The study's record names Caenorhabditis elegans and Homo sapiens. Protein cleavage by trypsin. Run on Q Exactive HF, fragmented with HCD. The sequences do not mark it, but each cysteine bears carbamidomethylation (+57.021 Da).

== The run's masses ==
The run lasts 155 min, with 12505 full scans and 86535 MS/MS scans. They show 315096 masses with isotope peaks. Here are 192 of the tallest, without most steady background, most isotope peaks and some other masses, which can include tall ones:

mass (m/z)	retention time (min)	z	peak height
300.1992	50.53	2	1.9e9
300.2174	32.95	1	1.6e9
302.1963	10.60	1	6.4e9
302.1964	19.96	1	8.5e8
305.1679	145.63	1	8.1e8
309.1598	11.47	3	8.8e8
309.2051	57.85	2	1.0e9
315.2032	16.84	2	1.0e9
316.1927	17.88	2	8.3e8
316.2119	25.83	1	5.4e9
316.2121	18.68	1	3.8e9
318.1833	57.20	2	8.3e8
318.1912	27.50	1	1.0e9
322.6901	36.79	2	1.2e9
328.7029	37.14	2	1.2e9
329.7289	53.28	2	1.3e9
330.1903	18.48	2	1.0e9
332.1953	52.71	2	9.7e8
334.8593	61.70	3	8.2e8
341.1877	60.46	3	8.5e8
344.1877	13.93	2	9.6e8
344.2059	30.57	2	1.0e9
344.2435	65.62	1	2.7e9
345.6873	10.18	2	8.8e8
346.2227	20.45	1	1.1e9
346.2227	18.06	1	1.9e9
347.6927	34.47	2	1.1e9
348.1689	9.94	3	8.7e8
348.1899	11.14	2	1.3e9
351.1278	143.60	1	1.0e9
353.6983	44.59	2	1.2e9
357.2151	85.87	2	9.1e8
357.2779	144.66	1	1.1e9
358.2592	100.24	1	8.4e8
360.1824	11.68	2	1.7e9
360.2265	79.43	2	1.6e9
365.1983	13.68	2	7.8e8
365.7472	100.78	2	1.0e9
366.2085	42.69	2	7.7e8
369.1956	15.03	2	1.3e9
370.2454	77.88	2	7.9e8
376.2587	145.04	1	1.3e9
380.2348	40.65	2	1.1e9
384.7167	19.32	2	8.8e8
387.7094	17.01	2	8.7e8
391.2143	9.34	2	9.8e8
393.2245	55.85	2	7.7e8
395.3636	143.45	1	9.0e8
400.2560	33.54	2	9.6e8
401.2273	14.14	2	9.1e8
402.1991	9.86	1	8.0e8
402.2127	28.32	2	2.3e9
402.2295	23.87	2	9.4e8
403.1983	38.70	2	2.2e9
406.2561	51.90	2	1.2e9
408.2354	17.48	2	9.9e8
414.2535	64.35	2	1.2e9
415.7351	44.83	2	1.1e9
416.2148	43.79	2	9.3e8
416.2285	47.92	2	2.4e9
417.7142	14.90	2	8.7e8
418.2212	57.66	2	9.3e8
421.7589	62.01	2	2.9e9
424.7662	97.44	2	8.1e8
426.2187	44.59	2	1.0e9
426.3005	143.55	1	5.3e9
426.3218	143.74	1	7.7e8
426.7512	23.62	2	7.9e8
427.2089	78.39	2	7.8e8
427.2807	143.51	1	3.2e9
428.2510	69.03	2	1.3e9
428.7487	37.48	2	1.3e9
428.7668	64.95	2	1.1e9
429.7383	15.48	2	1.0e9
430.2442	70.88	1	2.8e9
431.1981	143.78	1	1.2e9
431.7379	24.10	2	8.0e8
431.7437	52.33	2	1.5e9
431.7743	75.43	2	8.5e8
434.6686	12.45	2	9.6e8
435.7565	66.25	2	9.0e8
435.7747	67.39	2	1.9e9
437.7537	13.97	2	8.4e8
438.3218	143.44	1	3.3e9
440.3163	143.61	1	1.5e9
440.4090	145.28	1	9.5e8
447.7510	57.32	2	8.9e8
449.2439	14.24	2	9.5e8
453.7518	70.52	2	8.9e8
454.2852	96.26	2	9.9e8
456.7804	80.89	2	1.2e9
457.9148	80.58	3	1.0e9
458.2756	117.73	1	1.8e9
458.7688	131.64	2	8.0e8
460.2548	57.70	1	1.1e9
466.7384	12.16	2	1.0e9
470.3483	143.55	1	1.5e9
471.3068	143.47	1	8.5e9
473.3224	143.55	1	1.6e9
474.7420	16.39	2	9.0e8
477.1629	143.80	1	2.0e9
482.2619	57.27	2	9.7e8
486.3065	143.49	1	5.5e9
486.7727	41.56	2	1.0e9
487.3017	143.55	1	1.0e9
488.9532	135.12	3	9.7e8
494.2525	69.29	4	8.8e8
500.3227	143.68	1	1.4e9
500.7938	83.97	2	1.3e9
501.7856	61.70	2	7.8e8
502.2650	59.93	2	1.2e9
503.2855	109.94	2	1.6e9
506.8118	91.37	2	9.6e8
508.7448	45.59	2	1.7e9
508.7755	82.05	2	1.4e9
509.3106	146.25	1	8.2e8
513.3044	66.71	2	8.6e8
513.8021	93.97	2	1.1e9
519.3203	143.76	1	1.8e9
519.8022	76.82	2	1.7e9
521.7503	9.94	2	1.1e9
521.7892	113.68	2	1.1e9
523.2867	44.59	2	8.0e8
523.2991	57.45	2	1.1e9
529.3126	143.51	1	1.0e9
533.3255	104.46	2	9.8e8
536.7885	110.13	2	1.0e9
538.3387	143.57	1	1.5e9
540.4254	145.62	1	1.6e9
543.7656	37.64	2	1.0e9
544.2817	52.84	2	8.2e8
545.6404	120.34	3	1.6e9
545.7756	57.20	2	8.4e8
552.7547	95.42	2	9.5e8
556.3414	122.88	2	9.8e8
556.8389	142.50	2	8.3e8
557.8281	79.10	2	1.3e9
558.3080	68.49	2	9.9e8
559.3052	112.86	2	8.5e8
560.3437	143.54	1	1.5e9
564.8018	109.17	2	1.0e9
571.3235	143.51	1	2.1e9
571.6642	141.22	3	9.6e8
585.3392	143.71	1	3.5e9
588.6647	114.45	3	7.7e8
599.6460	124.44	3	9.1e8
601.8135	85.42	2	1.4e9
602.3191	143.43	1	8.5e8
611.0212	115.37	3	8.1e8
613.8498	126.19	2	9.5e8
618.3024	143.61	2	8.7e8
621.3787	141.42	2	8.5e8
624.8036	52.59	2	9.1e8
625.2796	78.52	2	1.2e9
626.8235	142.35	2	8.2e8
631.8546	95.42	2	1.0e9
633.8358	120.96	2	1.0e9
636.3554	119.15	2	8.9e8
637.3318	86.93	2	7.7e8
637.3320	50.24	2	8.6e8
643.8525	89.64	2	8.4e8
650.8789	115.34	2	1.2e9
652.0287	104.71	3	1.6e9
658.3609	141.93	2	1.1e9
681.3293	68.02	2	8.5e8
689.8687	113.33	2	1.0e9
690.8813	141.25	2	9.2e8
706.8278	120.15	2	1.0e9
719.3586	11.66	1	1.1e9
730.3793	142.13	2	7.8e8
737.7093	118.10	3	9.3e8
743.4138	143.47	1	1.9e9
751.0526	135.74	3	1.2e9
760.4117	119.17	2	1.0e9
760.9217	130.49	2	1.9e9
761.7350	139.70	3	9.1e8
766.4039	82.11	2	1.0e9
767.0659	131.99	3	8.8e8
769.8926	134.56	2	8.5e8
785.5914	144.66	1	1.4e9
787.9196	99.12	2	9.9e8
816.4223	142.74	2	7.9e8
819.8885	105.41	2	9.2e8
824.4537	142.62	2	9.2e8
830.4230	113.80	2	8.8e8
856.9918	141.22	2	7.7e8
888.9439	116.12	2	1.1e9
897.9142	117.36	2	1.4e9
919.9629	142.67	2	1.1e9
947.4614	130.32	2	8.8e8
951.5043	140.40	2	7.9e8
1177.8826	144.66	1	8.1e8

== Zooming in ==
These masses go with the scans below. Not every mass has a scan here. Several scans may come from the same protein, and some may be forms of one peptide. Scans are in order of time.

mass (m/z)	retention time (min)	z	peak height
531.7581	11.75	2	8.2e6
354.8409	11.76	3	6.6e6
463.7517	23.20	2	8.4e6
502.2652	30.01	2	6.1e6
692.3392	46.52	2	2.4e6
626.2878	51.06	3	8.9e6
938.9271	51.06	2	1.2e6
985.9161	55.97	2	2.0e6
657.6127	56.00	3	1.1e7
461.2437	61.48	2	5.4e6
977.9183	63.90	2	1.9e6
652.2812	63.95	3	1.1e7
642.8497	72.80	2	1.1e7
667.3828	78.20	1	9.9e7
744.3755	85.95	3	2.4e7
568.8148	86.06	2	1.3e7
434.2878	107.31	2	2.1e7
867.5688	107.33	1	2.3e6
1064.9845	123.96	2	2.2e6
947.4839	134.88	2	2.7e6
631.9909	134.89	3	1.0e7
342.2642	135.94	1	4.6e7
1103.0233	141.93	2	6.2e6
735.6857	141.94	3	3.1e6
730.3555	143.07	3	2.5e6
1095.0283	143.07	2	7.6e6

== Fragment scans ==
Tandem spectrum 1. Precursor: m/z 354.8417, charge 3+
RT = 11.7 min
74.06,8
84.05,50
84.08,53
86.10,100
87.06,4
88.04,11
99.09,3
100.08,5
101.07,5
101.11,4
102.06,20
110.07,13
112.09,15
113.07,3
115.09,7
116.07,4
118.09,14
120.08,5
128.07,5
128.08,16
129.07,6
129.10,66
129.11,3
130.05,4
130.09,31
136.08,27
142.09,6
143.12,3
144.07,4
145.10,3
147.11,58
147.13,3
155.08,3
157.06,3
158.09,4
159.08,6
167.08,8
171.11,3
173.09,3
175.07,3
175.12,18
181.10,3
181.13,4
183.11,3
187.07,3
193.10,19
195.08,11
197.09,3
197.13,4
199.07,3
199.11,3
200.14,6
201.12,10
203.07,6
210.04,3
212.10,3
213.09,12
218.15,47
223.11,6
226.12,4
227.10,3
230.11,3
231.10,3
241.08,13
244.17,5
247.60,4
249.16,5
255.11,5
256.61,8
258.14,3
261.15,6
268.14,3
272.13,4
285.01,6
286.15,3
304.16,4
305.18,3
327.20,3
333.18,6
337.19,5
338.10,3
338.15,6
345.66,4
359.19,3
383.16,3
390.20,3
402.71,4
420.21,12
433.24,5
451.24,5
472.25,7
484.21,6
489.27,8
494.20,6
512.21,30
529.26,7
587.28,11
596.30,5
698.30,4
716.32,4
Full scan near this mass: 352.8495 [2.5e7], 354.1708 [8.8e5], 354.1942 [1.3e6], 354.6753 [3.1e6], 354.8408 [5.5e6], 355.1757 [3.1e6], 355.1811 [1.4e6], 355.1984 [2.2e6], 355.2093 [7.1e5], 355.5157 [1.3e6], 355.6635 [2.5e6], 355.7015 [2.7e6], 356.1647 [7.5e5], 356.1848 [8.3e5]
ID: EEDRISDAK
Confidence in the match: 99%
Explained peaks:
y1++: 74.06
imm(E-H2O): 84.05
imm(K-NH3): 84.08
imm(L/I): 86.10
imm(D): 88.04
imm(K): 101.11
a1: 102.06
imm(R-NH3): 112.09
y1-H2O: 129.10
imm(R): 129.11
y1-NH3: 130.09
y1: 147.11
y2-H2O: 200.14
y2-NH3: 201.12
y2: 218.15
a2: 231.10
b2-H2O: 241.08
b4-H2O++: 256.61
y5-H2O++: 258.14
y3: 333.18
y7++: 402.71
y4: 420.21
int. DRIS: 472.25
b4-H2O: 512.21

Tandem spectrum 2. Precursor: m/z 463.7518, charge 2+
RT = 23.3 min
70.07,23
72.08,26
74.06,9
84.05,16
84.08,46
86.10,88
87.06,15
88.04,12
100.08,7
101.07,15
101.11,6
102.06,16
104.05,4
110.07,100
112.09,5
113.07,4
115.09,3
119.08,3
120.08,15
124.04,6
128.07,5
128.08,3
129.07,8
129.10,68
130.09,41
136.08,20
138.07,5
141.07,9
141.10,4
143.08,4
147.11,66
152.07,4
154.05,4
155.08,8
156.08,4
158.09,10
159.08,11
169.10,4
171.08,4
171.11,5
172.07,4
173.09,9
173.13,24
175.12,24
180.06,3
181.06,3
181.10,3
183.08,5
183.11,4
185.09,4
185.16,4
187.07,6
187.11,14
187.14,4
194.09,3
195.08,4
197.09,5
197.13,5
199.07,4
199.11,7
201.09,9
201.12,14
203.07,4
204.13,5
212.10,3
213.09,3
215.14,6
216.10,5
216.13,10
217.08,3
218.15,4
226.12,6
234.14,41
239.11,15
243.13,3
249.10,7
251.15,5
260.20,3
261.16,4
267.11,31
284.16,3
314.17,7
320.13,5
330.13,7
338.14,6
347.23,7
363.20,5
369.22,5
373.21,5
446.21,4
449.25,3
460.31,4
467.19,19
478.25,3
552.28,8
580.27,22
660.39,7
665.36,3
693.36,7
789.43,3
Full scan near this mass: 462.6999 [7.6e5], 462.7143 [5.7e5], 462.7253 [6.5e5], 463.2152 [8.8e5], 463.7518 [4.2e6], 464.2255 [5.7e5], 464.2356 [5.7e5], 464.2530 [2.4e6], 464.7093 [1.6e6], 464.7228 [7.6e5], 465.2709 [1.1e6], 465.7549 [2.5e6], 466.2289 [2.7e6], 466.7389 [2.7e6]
ID: HEAELLSK
Confidence in the match: 99%
Explained peaks:
imm(E-H2O): 84.05
imm(K-NH3): 84.08
imm(L/I): 86.10
imm(K): 101.11
imm(E): 102.06
imm(H): 110.07
y1-H2O: 129.10
y1-NH3: 130.09
y1: 147.11
int. EA-CO: 173.09
int. LS-CO: 173.13
int. EA-H2O: 183.08
int. LS-H2O: 183.11
int. EA: 201.09
int. LS: 201.12
int. EL-CO: 215.14
y2-H2O: 216.13
y2: 234.14
a2: 239.11
int. EL: 243.13
b2-H2O: 249.10
b2: 267.11
int. AEL: 314.17
b3-H2O: 320.13
int. EAE: 330.13
b3: 338.14
y3: 347.23
y4: 460.31
b4: 467.19
a5: 552.28
b5: 580.27
y6: 660.39
a6: 665.36
b6: 693.36

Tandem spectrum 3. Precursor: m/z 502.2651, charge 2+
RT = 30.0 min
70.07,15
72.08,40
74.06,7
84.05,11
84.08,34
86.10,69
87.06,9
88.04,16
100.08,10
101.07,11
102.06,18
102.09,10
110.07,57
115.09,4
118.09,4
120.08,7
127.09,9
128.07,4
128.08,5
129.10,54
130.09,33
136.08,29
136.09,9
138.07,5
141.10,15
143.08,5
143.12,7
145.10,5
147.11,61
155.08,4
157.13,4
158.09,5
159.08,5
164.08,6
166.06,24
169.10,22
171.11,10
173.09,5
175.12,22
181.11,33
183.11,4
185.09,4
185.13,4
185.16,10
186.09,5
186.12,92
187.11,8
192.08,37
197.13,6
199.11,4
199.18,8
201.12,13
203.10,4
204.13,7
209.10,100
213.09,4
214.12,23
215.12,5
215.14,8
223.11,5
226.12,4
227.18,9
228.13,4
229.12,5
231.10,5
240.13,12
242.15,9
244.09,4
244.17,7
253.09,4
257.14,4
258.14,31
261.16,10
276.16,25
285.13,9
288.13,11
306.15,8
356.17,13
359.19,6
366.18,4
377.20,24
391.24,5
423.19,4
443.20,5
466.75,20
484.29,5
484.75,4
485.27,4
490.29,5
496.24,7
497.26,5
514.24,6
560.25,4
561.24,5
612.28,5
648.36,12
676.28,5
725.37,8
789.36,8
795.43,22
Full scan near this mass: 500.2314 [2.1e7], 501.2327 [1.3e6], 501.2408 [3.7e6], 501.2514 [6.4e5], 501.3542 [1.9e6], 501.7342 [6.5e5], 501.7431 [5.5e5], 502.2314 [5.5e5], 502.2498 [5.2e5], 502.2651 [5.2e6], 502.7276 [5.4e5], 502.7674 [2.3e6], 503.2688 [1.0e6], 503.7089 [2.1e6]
ID: AHFSAITEK
Confidence in the match: 99%
Explained peaks:
imm(T): 74.06
imm(E-H2O): 84.05
imm(K-NH3): 84.08
imm(L/I): 86.10
imm(E): 102.06
imm(H): 110.07
imm(F): 120.08
y1-H2O: 129.10
y1-NH3: 130.09
y1: 147.11
a2: 181.11
b2: 209.10
y2-H2O: 258.14
y2: 276.16
int. FSA-H2O: 288.13
int. FSA: 306.15
b3: 356.17
y3-H2O: 359.19
y3: 377.20
b4: 443.20
y8++: 466.75
y4: 490.29
b5-H2O: 496.24
b5: 514.24
y6: 648.36
y7: 795.43

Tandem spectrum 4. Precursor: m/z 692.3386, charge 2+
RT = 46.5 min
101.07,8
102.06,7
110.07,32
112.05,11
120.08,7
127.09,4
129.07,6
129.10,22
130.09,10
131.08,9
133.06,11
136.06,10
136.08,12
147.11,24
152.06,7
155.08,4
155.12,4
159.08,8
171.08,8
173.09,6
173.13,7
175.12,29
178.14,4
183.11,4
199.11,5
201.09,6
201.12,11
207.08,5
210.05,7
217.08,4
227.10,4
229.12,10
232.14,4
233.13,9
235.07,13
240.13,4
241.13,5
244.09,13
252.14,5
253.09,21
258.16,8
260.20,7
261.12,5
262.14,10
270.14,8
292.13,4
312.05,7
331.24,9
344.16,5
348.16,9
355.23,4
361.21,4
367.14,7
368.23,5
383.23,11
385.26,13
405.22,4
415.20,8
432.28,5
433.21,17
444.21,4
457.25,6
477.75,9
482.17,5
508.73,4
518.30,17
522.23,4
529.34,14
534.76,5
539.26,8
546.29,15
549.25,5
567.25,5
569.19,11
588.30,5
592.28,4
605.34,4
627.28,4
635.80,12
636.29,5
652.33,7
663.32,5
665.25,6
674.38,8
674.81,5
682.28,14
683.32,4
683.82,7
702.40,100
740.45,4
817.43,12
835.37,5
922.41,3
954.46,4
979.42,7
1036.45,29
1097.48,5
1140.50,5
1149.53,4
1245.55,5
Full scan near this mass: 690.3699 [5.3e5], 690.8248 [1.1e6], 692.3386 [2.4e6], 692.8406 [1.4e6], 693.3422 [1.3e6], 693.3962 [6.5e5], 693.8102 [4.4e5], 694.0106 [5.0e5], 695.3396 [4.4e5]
ID: ISDNHDPGYPIR
Confidence in the match: 99%
Explained peaks:
imm(H): 110.07
imm(Y): 136.08
a2: 173.13
y1: 175.12
b2-H2O: 183.11
b2: 201.12
int. DNH: 367.14
y3-NH3: 368.23
y3: 385.26
int. PGYP: 415.20
y8++: 477.75
int. DNHD: 482.17
y9++: 534.76
a5: 539.26
b5-H2O: 549.25
b5: 567.25
y5-NH3: 588.30
y10++: 592.28
y5: 605.34
y11-NH3++: 627.28
y11++: 635.80
b6-NH3: 665.25
b6: 682.28
precursor-H2O++: 683.32
precursor-NH3++: 683.82
y6: 702.40
y7: 817.43
y8: 954.46

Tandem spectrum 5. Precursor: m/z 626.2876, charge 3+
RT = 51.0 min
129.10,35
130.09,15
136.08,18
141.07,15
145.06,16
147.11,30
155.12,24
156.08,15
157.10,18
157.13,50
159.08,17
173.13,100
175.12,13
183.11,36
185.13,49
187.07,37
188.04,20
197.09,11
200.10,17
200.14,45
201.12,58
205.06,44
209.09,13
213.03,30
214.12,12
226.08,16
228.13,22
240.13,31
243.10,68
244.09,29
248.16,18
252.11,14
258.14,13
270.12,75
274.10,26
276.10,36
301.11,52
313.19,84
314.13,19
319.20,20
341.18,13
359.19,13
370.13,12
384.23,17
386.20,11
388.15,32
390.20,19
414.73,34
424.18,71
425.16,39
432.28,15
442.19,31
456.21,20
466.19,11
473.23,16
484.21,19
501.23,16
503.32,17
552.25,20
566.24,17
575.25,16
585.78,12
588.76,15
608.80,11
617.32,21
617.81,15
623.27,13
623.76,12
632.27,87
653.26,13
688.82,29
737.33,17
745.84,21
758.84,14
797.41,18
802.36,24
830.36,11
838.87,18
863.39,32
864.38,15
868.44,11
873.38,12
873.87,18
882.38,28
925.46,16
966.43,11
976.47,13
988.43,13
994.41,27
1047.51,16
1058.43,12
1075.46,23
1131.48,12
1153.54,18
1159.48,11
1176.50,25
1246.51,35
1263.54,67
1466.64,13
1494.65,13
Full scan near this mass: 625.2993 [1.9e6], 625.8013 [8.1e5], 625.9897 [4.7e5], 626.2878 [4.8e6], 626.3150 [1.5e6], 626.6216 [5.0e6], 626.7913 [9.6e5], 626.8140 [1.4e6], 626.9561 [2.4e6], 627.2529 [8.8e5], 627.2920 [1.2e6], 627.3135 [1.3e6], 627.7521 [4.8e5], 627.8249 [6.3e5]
ID: LSGENISTSGERDNFHN
Confidence in the match: 99%
Explained peaks:
a2: 173.13
b2-H2O: 183.11
b2: 201.12
b3-H2O: 240.13
y2-H2O: 252.11
b3: 258.14
y2: 270.12
int. SGE: 274.10
int. GEN: 301.11
int. SGEN: 388.15
a5: 473.23
b5-NH3: 484.21
b5: 501.23
y10++: 588.76
y11-H2O++: 623.27
y11-NH3++: 623.76
y11++: 632.27
y12++: 688.82
y13-NH3++: 737.33
y13++: 745.84
y6: 802.36
y15-NH3++: 830.36
y15++: 838.87
b16-NH3++: 864.38
y16-H2O++: 873.38
y16-NH3++: 873.87
y16++: 882.38
y8: 988.43
y9-NH3: 1058.43
y9: 1075.46
y10-NH3: 1159.48
y10: 1176.50
y11-NH3: 1246.51
y11: 1263.54

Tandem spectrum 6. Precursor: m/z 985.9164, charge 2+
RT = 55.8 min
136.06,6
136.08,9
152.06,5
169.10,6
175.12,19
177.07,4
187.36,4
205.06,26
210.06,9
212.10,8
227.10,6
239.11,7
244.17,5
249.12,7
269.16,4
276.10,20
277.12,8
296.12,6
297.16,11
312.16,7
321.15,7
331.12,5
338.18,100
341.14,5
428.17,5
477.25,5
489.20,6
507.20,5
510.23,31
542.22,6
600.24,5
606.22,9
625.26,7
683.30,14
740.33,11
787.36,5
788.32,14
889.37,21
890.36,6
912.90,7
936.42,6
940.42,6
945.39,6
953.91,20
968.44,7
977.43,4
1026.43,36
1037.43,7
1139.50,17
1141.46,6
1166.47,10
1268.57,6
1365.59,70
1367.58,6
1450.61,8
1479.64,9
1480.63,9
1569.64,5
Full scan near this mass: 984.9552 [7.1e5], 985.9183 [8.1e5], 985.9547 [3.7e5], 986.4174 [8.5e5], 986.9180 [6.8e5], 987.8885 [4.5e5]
ID: M[Oxidation]GASENPELHTYDGDYR
Confidence in the match: 99%
Explained peaks:
imm(Y): 136.08
y1: 175.12
a2: 177.07
b2: 205.06
b3-CH4SO: 212.10
int. PE: 227.10
int. HT: 239.11
b3: 276.10
y2-NH3: 321.15
int. SEN: 331.12
y2: 338.18
int. ENP: 341.14
y4: 510.23
b6-CH4SO: 542.22
b6: 606.22
y5: 625.26
y11++: 683.30
y12++: 740.33
y6: 788.32
y7: 889.37
b9: 945.39
precursor-CH4SO++: 953.91
y8: 1026.43
y9: 1139.50
b11-NH3: 1166.47
y10: 1268.57
y11: 1365.59
y12: 1479.64
b15-CH4SO: 1569.64

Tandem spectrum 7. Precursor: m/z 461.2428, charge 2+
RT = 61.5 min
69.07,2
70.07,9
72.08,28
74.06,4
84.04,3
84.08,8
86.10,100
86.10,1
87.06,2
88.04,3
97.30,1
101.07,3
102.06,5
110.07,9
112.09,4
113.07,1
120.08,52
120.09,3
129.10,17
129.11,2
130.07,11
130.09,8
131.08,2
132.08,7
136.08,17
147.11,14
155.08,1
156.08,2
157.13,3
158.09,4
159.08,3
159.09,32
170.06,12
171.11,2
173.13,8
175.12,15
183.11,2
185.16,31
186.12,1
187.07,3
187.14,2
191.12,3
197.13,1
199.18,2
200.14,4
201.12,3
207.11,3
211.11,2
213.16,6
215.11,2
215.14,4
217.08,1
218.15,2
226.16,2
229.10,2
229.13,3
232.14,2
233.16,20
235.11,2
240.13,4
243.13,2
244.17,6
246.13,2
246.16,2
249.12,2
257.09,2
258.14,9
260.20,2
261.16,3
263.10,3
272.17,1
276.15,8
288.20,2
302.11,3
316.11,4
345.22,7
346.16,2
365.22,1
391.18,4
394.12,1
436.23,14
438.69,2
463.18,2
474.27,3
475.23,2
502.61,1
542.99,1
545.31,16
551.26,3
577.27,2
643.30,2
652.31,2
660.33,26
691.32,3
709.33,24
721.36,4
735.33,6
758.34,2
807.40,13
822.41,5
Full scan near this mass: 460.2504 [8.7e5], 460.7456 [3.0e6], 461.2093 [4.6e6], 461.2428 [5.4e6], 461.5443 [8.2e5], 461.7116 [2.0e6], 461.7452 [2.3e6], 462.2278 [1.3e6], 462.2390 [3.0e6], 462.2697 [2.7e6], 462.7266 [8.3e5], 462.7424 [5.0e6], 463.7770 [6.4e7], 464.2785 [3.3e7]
ID: IFDAEVAR selected as M+1
Confidence in the match: 90%
Explained peaks:
imm(V): 72.08
imm(E-H2O): 84.04
imm(L/I): 86.10
imm(D): 88.04
imm(E): 102.06
imm(R-NH3): 112.09
imm(F): 120.08
imm(R): 129.11
y1-NH3: 158.09
int. DA-CO: 159.08
int. VA: 171.11
y1: 175.12
int. DA: 187.07
y2-NH3: 229.13
a2: 233.16
int. FD-CO: 235.11
y2: 246.16
b2: 261.16
int. FD: 263.10
int. DAE: 316.11
y3: 345.22
int. FDAE: 463.18
y4: 474.27
y5: 545.31
y6-NH3: 643.30
y6: 660.33
y7: 807.40

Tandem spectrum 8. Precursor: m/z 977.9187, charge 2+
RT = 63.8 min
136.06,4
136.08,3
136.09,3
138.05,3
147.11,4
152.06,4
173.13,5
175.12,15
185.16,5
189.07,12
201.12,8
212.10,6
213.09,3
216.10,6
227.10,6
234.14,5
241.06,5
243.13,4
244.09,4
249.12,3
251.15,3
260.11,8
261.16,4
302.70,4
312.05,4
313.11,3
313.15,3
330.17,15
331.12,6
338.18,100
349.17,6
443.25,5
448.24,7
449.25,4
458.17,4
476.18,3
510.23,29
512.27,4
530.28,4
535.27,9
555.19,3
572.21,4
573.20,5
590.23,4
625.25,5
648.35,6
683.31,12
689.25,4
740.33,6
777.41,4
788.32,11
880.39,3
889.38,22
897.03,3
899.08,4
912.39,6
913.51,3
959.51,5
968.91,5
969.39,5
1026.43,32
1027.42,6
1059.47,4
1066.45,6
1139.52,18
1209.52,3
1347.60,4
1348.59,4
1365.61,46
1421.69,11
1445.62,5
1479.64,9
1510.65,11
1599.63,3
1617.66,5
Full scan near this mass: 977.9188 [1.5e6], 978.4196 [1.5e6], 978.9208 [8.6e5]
Relative to scan 6, the neutral mass is about 16.00 Da lighter. The peaks in common include scan 6's y6, y7, y8, y9, y11, y11++, y12 and y12++. Shifted by that mass: that scan's b2 to 189.07, b3 to 260.11, b6 to 590.23.
ID: MGASENPELHTYDGDYR
Confidence in the match: 99%
Explained peaks:
imm(Y): 136.08
y1: 175.12
b2: 189.07
int. NP: 212.10
int. GAS: 216.10
int. PE: 227.10
int. EL: 243.13
int. EN: 244.09
int. LH: 251.15
b3: 260.11
int. SEN: 331.12
y2: 338.18
b5-H2O: 458.17
b5: 476.18
y4: 510.23
b6-H2O: 572.21
b6-NH3: 573.20
b6: 590.23
y5: 625.25
y11++: 683.31
y12++: 740.33
y6: 788.32
y7: 889.38
y16++: 912.39
precursor-H2O++: 968.91
precursor-NH3++: 969.39
y8: 1026.43
b10: 1066.45
y9: 1139.52
y11-H2O: 1347.60
y11-NH3: 1348.59
y11: 1365.61
b13: 1445.62
y12: 1479.64
b15-H2O: 1599.63
b15: 1617.66

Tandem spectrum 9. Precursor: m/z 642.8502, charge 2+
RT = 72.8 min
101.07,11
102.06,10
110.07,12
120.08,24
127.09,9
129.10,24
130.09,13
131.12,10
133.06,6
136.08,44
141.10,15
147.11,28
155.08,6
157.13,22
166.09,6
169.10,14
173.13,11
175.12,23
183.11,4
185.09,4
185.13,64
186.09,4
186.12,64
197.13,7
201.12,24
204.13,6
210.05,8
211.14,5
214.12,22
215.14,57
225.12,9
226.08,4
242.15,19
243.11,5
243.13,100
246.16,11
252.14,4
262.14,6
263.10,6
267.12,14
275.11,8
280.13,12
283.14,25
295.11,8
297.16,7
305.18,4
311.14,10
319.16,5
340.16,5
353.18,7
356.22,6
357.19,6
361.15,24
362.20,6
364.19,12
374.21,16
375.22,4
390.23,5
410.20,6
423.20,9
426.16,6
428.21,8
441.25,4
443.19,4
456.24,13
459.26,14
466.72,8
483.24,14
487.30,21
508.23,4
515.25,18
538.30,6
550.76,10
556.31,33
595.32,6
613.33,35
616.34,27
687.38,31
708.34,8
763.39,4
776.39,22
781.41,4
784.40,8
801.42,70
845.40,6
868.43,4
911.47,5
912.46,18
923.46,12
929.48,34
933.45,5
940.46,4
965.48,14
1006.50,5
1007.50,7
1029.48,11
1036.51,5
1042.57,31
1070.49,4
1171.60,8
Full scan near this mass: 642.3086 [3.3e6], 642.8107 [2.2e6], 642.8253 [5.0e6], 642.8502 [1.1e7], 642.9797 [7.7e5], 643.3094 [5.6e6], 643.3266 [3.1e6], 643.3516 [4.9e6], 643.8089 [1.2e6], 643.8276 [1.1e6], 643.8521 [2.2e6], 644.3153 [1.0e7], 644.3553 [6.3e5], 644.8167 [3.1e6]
ID: IELQNAEIQAR
Confidence in the match: 99%
Explained peaks:
imm(Q): 101.07
imm(E): 102.06
y1: 175.12
a2: 215.14
b2-H2O: 225.12
b2: 243.13
y2: 246.16
b3: 356.22
y3-NH3: 357.19
y3: 374.21
int. NAEI: 428.21
int. QNAE: 443.19
y8-H2O++: 456.24
y4: 487.30
y5: 616.34
y6: 687.38
y7-NH3: 784.40
y7: 801.42
y8-NH3: 912.46
y8: 929.48
y9: 1042.57
y10: 1171.60
Probable second peptide in the scan: LAAPSHWM[Oxidation]LDK, charge 2, m/z 642.83; its peaks: y1 147.11, b2 185.13, y2 262.14, y3 375.22, y5 708.34, b7 763.39, y6 845.40, y8 1029.48

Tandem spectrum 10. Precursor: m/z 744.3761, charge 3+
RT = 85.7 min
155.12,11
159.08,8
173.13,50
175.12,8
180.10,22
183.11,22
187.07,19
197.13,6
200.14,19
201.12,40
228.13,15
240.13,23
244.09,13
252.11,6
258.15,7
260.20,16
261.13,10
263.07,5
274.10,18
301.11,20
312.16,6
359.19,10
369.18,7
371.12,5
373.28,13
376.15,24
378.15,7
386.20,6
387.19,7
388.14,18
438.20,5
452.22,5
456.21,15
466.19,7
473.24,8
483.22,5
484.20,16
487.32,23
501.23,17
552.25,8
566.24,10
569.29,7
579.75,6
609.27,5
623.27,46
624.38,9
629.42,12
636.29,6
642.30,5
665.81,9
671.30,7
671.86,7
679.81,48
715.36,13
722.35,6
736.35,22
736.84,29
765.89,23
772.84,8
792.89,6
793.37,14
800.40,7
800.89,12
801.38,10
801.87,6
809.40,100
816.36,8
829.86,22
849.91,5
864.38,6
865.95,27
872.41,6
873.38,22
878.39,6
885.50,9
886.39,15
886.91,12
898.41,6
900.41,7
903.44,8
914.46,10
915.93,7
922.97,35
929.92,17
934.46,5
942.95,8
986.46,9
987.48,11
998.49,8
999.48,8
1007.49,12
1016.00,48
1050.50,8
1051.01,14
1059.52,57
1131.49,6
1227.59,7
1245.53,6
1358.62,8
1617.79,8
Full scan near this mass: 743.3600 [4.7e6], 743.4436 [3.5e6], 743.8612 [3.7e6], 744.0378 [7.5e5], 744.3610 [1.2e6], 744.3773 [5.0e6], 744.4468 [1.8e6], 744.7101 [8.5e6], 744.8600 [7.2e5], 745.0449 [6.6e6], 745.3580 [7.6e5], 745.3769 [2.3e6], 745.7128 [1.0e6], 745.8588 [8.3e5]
Compared with scan 5, this peptide measures about 354.27 Da heavier. Recurring here: scan 5's b2, b3 and b5. Moved by the same mass, divided by the ion's charge: that scan's y2 to 624.38 (y5 here), y10++ to 765.89 (y13++ here), y11 to 1617.79 (y14 here), y11++ to 809.40 (y14++ here), y12++ to 865.95 (y15++ here).
ID: LSGENISTSGERDNFHNLLK
Confidence in the match: 99%
Explained peaks:
int. GE-CO: 159.08
a2: 173.13
b2-H2O: 183.11
int. GE: 187.07
int. NI-CO: 200.14
b2: 201.12
int. NI: 228.13
b3-H2O: 240.13
int. EN: 244.09
int. HN: 252.11
b3: 258.15
y2: 260.20
int. SGE: 274.10
int. GEN: 301.11
a4: 359.19
b4-H2O: 369.18
y3: 373.28
b4: 387.19
int. SGEN: 388.14
a5: 473.24
b5-H2O: 483.22
b5-NH3: 484.20
y4: 487.32
b5: 501.23
y5: 624.38
y12++: 715.36
y13++: 765.89
y14-H2O++: 800.40
y14-NH3++: 800.89
y14++: 809.40
b16-NH3++: 864.38
y15++: 865.95
b9-NH3: 872.41
y7: 885.50
y16-NH3++: 914.46
y16++: 922.97
b17++: 929.92
b18++: 986.46
y17++: 987.48
y18-NH3++: 1007.49
y18++: 1016.00
y19-H2O++: 1050.50
y19-NH3++: 1051.01
y19++: 1059.52
y14: 1617.79

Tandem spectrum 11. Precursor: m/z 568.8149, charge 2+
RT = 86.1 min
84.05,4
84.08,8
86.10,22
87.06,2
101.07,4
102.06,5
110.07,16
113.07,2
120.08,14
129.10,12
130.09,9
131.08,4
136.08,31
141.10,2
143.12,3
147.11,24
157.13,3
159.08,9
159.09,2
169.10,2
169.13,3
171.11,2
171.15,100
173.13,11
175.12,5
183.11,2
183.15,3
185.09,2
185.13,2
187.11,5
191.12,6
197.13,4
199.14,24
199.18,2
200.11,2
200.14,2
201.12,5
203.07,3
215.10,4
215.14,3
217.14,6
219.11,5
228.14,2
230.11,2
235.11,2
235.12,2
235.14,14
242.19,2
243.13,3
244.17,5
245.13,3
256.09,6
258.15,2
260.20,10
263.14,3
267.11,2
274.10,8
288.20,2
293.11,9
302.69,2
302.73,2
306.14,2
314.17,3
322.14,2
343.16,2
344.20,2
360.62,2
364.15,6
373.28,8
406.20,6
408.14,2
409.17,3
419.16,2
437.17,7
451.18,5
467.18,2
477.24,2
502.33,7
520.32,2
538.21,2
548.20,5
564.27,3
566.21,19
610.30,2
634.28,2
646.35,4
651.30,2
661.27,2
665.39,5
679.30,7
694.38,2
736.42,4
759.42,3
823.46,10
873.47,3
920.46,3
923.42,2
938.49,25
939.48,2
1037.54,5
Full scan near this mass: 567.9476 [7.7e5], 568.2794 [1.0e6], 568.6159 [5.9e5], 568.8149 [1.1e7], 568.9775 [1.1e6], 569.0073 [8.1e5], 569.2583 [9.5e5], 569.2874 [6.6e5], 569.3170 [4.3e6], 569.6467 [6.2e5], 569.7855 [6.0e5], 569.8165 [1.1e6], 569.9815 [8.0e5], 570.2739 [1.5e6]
ID: VVDSAYEIIK
Confidence in the match: 99%
Explained peaks:
imm(E-H2O): 84.05
imm(K-NH3): 84.08
imm(L/I): 86.10
imm(E): 102.06
y1-H2O: 129.10
y1-NH3: 130.09
int. SA-CO: 131.08
imm(Y): 136.08
y1: 147.11
int. SA: 159.08
a2: 171.15
int. VD-CO: 187.11
b2: 199.14
int. DS: 203.07
int. VD: 215.10
int. EI-CO: 215.14
int. AY: 235.11
y2-H2O: 242.19
int. EI: 243.13
int. DSA-H2O: 256.09
y2: 260.20
int. DSA: 274.10
int. YE: 293.11
b3: 314.17
int. SAY: 322.14
int. AYE: 364.15
y3: 373.28
int. YEI: 406.20
int. DSAY: 437.17
int. SAYE: 451.18
int. AYEI: 477.24
y4: 502.33
y5: 665.39
y6: 736.42
y7: 823.46
y8-H2O: 920.46
y8: 938.49
y9: 1037.54

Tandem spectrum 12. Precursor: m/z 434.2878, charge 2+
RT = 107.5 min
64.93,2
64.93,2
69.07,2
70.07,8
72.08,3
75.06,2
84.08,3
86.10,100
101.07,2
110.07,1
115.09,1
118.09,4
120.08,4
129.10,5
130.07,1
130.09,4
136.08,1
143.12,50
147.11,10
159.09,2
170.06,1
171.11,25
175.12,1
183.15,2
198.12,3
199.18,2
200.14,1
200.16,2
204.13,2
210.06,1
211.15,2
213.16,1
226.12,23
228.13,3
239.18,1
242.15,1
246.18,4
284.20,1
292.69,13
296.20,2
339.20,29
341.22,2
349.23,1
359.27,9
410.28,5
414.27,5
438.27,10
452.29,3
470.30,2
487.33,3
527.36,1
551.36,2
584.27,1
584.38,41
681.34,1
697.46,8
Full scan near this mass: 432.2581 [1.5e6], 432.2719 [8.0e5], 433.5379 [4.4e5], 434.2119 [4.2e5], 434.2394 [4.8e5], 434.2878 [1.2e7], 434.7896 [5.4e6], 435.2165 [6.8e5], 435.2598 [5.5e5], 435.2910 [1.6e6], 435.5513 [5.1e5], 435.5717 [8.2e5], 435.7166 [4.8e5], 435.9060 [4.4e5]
ID: GIIPQLVK
Confidence in the match: 90%
Explained peaks:
imm(P): 70.07
imm(V): 72.08
imm(K-NH3): 84.08
imm(L/I): 86.10
imm(Q): 101.07
y1-H2O: 129.10
y1-NH3: 130.09
a2: 143.12
y1: 147.11
b2: 171.11
int. IP-CO: 183.15
int. PQ-CO: 198.12
int. IP: 211.15
int. LV: 213.16
int. PQ: 226.12
int. QL: 242.15
y2: 246.18
y5++: 292.69
int. IPQ: 339.20
int. QLV: 341.22
y6++: 349.23
y3: 359.27
int. PQLV: 438.27
int. IIPQ: 452.29
y4-NH3: 470.30
y4: 487.33
y5: 584.38
y6: 697.46

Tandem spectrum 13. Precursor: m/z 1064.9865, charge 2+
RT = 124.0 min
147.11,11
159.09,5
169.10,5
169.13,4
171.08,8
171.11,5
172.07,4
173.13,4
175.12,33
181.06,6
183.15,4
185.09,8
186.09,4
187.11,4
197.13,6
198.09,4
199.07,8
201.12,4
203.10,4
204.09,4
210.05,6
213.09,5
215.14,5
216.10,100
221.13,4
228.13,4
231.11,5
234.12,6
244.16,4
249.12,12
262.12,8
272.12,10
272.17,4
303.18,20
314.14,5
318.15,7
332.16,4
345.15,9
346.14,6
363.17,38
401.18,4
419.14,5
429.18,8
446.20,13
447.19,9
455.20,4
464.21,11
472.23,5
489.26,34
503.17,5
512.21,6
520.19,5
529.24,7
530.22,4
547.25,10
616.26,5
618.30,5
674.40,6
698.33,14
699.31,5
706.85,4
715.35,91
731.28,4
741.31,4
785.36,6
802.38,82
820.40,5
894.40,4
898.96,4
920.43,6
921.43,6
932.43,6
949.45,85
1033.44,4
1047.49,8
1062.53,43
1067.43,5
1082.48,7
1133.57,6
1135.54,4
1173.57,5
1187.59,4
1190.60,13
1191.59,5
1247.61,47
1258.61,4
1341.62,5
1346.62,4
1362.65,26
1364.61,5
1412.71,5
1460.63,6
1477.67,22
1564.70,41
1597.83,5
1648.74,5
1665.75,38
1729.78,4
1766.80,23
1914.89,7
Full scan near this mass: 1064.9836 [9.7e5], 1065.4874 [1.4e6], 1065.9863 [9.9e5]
ID: TNFTTSDDGQIFSPEWQR
Confidence in the match: 99%
Explained peaks:
imm(W): 159.09
y1: 175.12
int. SP: 185.09
int. GQ: 186.09
b2-H2O: 198.09
b2-NH3: 199.07
int. TT: 203.10
b2: 216.10
int. FT-CO: 221.13
int. FT-H2O: 231.11
int. NF-CO: 234.12
int. FT: 249.12
int. NF: 262.12
y2: 303.18
int. FSP: 332.16
b3-H2O: 345.15
b3-NH3: 346.14
b3: 363.17
int. TSDD: 419.14
b4-H2O: 446.20
b4-NH3: 447.19
b4: 464.21
y3-NH3: 472.23
y3: 489.26
b5-H2O: 547.25
y4: 618.30
y5-NH3: 698.33
y5: 715.35
y6-NH3: 785.36
y6: 802.38
y7-NH3: 932.43
y7: 949.45
y8: 1062.53
b10: 1067.43
y9-NH3: 1173.57
y9: 1190.60
y10: 1247.61
y11: 1362.65
y12-NH3: 1460.63
y12: 1477.67
y13: 1564.70
y14-NH3: 1648.74
y14: 1665.75
y15: 1766.80

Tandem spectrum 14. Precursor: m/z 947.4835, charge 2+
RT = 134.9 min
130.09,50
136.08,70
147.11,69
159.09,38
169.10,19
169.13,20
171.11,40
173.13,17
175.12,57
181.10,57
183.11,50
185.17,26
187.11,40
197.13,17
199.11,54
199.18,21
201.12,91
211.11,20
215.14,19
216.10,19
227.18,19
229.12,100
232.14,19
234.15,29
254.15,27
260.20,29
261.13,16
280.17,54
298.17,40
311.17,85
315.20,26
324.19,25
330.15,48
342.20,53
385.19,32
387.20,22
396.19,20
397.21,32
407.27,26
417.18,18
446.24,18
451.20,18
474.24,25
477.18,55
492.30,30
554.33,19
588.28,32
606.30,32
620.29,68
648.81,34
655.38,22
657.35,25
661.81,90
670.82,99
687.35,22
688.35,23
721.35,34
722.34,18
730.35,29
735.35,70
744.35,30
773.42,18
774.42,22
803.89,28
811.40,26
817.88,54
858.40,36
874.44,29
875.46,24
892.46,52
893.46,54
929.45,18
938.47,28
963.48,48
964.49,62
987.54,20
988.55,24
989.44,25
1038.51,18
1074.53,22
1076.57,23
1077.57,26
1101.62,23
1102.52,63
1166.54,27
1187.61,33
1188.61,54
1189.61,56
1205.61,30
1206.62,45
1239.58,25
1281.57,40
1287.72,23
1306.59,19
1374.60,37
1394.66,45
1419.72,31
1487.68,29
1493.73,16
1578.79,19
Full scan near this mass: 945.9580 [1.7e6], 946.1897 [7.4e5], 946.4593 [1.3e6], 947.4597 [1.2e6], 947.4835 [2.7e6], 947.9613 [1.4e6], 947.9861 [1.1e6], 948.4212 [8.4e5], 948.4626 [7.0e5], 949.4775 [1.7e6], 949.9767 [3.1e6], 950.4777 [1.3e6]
ID: SEEQRLDMLHTFFLK
Confidence in the match: 99%
Explained peaks:
y1-NH3: 130.09
y1: 147.11
y2: 260.20
int. TFF: 396.19
y3: 407.27
y4: 554.33
b10++: 620.29
y5: 655.38
b11-H2O++: 661.81
b11++: 670.82
b12-H2O++: 735.35
b12++: 744.35
y6-H2O: 774.42
b13++: 817.88
b7: 858.40
b14++: 874.44
precursor-H2O++: 938.47
b8: 989.44
a9: 1074.53
b9: 1102.52
b10: 1239.58
b12: 1487.68

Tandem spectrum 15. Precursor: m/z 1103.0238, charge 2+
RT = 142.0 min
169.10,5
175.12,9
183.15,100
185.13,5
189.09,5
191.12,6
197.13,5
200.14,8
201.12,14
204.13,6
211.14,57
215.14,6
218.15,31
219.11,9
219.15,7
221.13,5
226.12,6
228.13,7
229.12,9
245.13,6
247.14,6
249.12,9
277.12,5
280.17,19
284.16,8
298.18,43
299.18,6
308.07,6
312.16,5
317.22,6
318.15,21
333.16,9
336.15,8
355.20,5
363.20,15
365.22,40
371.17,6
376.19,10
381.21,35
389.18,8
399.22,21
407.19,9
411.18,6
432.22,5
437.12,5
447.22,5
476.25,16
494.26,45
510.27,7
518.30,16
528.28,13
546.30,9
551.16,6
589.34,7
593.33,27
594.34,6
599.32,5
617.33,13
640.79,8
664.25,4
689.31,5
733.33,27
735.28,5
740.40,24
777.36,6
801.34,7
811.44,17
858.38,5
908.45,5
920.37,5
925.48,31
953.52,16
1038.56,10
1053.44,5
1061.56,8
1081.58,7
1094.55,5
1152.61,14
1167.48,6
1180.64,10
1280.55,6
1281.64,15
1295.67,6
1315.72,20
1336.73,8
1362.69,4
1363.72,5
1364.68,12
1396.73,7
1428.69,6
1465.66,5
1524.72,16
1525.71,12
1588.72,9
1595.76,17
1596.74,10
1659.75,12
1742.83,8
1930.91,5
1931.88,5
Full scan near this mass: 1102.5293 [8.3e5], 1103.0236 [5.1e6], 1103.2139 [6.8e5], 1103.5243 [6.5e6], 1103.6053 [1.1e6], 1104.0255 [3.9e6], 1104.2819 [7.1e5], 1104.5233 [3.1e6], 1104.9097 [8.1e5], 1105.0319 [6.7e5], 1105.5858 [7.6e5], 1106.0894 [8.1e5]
ID: PISTFACM[Oxidation]ENINAFVEFAK
Confidence in the match: 99%
Explained peaks:
a2: 183.15
int. ST: 189.09
int. FA-CO: 191.12
y2-H2O: 200.14
y2-NH3: 201.12
b2: 211.14
y2: 218.15
int. FA: 219.11
int. FV-CO: 219.15
int. TF-CO: 221.13
int. NI: 228.13
int. VE: 229.12
int. FV: 247.14
int. TF: 249.12
int. EF: 277.12
b3-H2O: 280.17
b3: 298.18
int. CM[Oxidation]: 308.07
int. STF-H2O: 318.15
int. NAF: 333.16
int. STF: 336.15
y3: 365.22
int. FVE: 376.19
b4-H2O: 381.21
b4: 399.22
int. STFA: 407.19
int. NAFV: 432.22
int. CM[Oxidation]E: 437.12
int. AFVE: 447.22
y4-H2O: 476.25
y4: 494.26
a5: 518.30
b5-H2O: 528.28
b5: 546.30
int. CM[Oxidation]EN: 551.16
a6: 589.34
y5: 593.33
b6-H2O: 599.32
b6: 617.33
y6: 740.40
b7: 777.36
y7: 811.44
y8-NH3: 908.45
y8: 925.48
y9: 1038.56
b9: 1053.44
y10: 1152.61
b10: 1167.48
y11: 1281.64
y12-CH4SO: 1364.68
y12: 1428.69
b13: 1465.66
y13-CH4SO: 1524.72
y13: 1588.72
y14-CH4SO: 1595.76
y14: 1659.75
y15-CH4SO: 1742.83
y17-CH4SO: 1930.91

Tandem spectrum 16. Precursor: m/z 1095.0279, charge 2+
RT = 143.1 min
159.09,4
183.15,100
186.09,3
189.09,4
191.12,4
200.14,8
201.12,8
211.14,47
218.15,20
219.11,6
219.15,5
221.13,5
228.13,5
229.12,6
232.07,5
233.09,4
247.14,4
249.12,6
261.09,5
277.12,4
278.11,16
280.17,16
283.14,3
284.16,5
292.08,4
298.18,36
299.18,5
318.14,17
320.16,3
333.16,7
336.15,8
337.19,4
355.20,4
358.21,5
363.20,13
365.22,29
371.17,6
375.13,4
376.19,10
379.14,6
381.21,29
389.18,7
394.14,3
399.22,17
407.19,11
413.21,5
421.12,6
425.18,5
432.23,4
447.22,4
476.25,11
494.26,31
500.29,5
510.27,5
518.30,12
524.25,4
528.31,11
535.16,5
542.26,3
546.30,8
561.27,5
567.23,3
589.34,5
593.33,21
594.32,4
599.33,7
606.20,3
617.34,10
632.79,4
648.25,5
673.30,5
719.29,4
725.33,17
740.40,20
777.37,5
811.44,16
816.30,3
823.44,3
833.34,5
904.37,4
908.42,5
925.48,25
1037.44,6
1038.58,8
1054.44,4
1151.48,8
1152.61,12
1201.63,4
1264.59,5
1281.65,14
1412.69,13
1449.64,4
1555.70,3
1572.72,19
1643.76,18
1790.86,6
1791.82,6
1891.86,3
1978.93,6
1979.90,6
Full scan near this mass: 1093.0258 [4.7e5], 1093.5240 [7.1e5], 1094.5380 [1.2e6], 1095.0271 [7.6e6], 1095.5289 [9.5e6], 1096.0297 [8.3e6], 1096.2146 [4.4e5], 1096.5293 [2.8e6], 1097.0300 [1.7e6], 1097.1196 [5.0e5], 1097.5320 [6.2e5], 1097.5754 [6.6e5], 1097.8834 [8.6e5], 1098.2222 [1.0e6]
Relative to scan 15, this peptide measures about 15.99 Da lighter. Recurring here: that scan's y4, y5, y6, y7, y8, y9, y10 and y11. Shifted by that mass: scan 15's b9 to 1037.44, b10 to 1151.48, b13 to 1449.64, y12 to 1412.69, y13 to 1572.72.
ID: PISTFACMENINAFVEFAK
Confidence in the match: 99%
Explained peaks:
a2: 183.15
int. NA: 186.09
int. ST: 189.09
int. FA-CO: 191.12
y2-H2O: 200.14
y2-NH3: 201.12
b2: 211.14
y2: 218.15
int. FA: 219.11
int. FV-CO: 219.15
int. TF-CO: 221.13
int. NI: 228.13
int. VE: 229.12
int. AC: 232.07
int. FV: 247.14
int. TF: 249.12
int. ME: 261.09
int. EF: 277.12
b3-H2O: 280.17
int. CM: 292.08
b3: 298.18
int. STF-H2O: 318.14
int. TFA: 320.16
int. NAF: 333.16
int. STF: 336.15
y3: 365.22
int. MEN: 375.13
int. FVE: 376.19
int. FAC: 379.14
b4-H2O: 381.21
b4: 399.22
int. STFA: 407.19
int. NINA: 413.21
int. NAFV: 432.23
int. AFVE: 447.22
y4-H2O: 476.25
y4: 494.26
a5: 518.30
b5: 546.30
y5: 593.33
b6: 617.34
y6: 740.40
b7: 777.37
y7: 811.44
y8: 925.48
b9: 1037.44
y9: 1038.58
b10: 1151.48
y10: 1152.61
b11: 1264.59
y11: 1281.65
y12: 1412.69
b13: 1449.64
y13-NH3: 1555.70
y13: 1572.72
y14: 1643.76
y15: 1790.86
y16: 1891.86
y17: 1978.93

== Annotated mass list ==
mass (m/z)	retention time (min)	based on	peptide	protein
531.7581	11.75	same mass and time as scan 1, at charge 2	EEDRISDAK	C37C3.2
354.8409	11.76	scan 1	EEDRISDAK	C37C3.2
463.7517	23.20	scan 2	HEAELLSK	C37C3.2 (or a close relative)
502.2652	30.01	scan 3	AHFSAITEK	top-3b
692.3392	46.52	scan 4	ISDNHDPGYPIR	Y45G12B.3
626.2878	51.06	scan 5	LSGENISTSGERDNFHN	cpn-3
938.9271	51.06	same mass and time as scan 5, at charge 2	LSGENISTSGERDNFHN	cpn-3
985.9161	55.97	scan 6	M[Oxidation]GASENPELHTYDGDYR	ndub-2
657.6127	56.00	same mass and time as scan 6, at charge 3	M[Oxidation]GASENPELHTYDGDYR	ndub-2
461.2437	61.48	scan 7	IFDAEVAR selected as M+1	top-3b
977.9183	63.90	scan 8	MGASENPELHTYDGDYR	ndub-2
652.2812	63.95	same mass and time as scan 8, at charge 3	MGASENPELHTYDGDYR	ndub-2
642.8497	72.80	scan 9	IELQNAEIQAR	top-3b
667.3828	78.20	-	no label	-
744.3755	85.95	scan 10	LSGENISTSGERDNFHNLLK	cpn-3
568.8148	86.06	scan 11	VVDSAYEIIK	ldh-1
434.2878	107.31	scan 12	GIIPQLVK	ldh-1
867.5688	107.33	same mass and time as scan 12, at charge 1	GIIPQLVK	ldh-1
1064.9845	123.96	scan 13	TNFTTSDDGQIFSPEWQR	top-3b
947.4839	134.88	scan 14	SEEQRLDMLHTFFLK	C37C3.2
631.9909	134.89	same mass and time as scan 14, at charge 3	SEEQRLDMLHTFFLK	C37C3.2
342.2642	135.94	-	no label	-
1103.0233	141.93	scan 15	PISTFACM[Oxidation]ENINAFVEFAK	cpn-3
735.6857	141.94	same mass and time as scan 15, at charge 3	PISTFACM[Oxidation]ENINAFVEFAK	cpn-3
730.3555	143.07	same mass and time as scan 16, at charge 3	PISTFACMENINAFVEFAK	cpn-3
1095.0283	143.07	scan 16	PISTFACMENINAFVEFAK	cpn-3

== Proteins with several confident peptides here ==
- Scans 1, 2 and 14: 3 peptides of Eukaryotic translation initiation factor 5 (C37C3.2, Q22918). These scans cover residues 218-232, 235-243 and 312-319 of its 436 residues. 1 of the peptides could also come from a close relative.
- Scans 3, 7, 9 and 13: 4 peptides of DNA topoisomerase (top-3b, H1UBJ9). These scans cover residues 151-159, 246-263, 266-273 and 479-489 of its 869 residues.
- Scans 5, 10, 15 and 16: 3 peptides of Calponin-homology (CH) domain-containing protein (cpn-3, O01542). These scans cover residues 37-56 and 79-97 of its 142 residues.
- Scans 11 and 12: 2 peptides of L-lactate dehydrogenase (ldh-1, Q27888). These scans cover residues 119-126 and 235-244 of its 333 residues.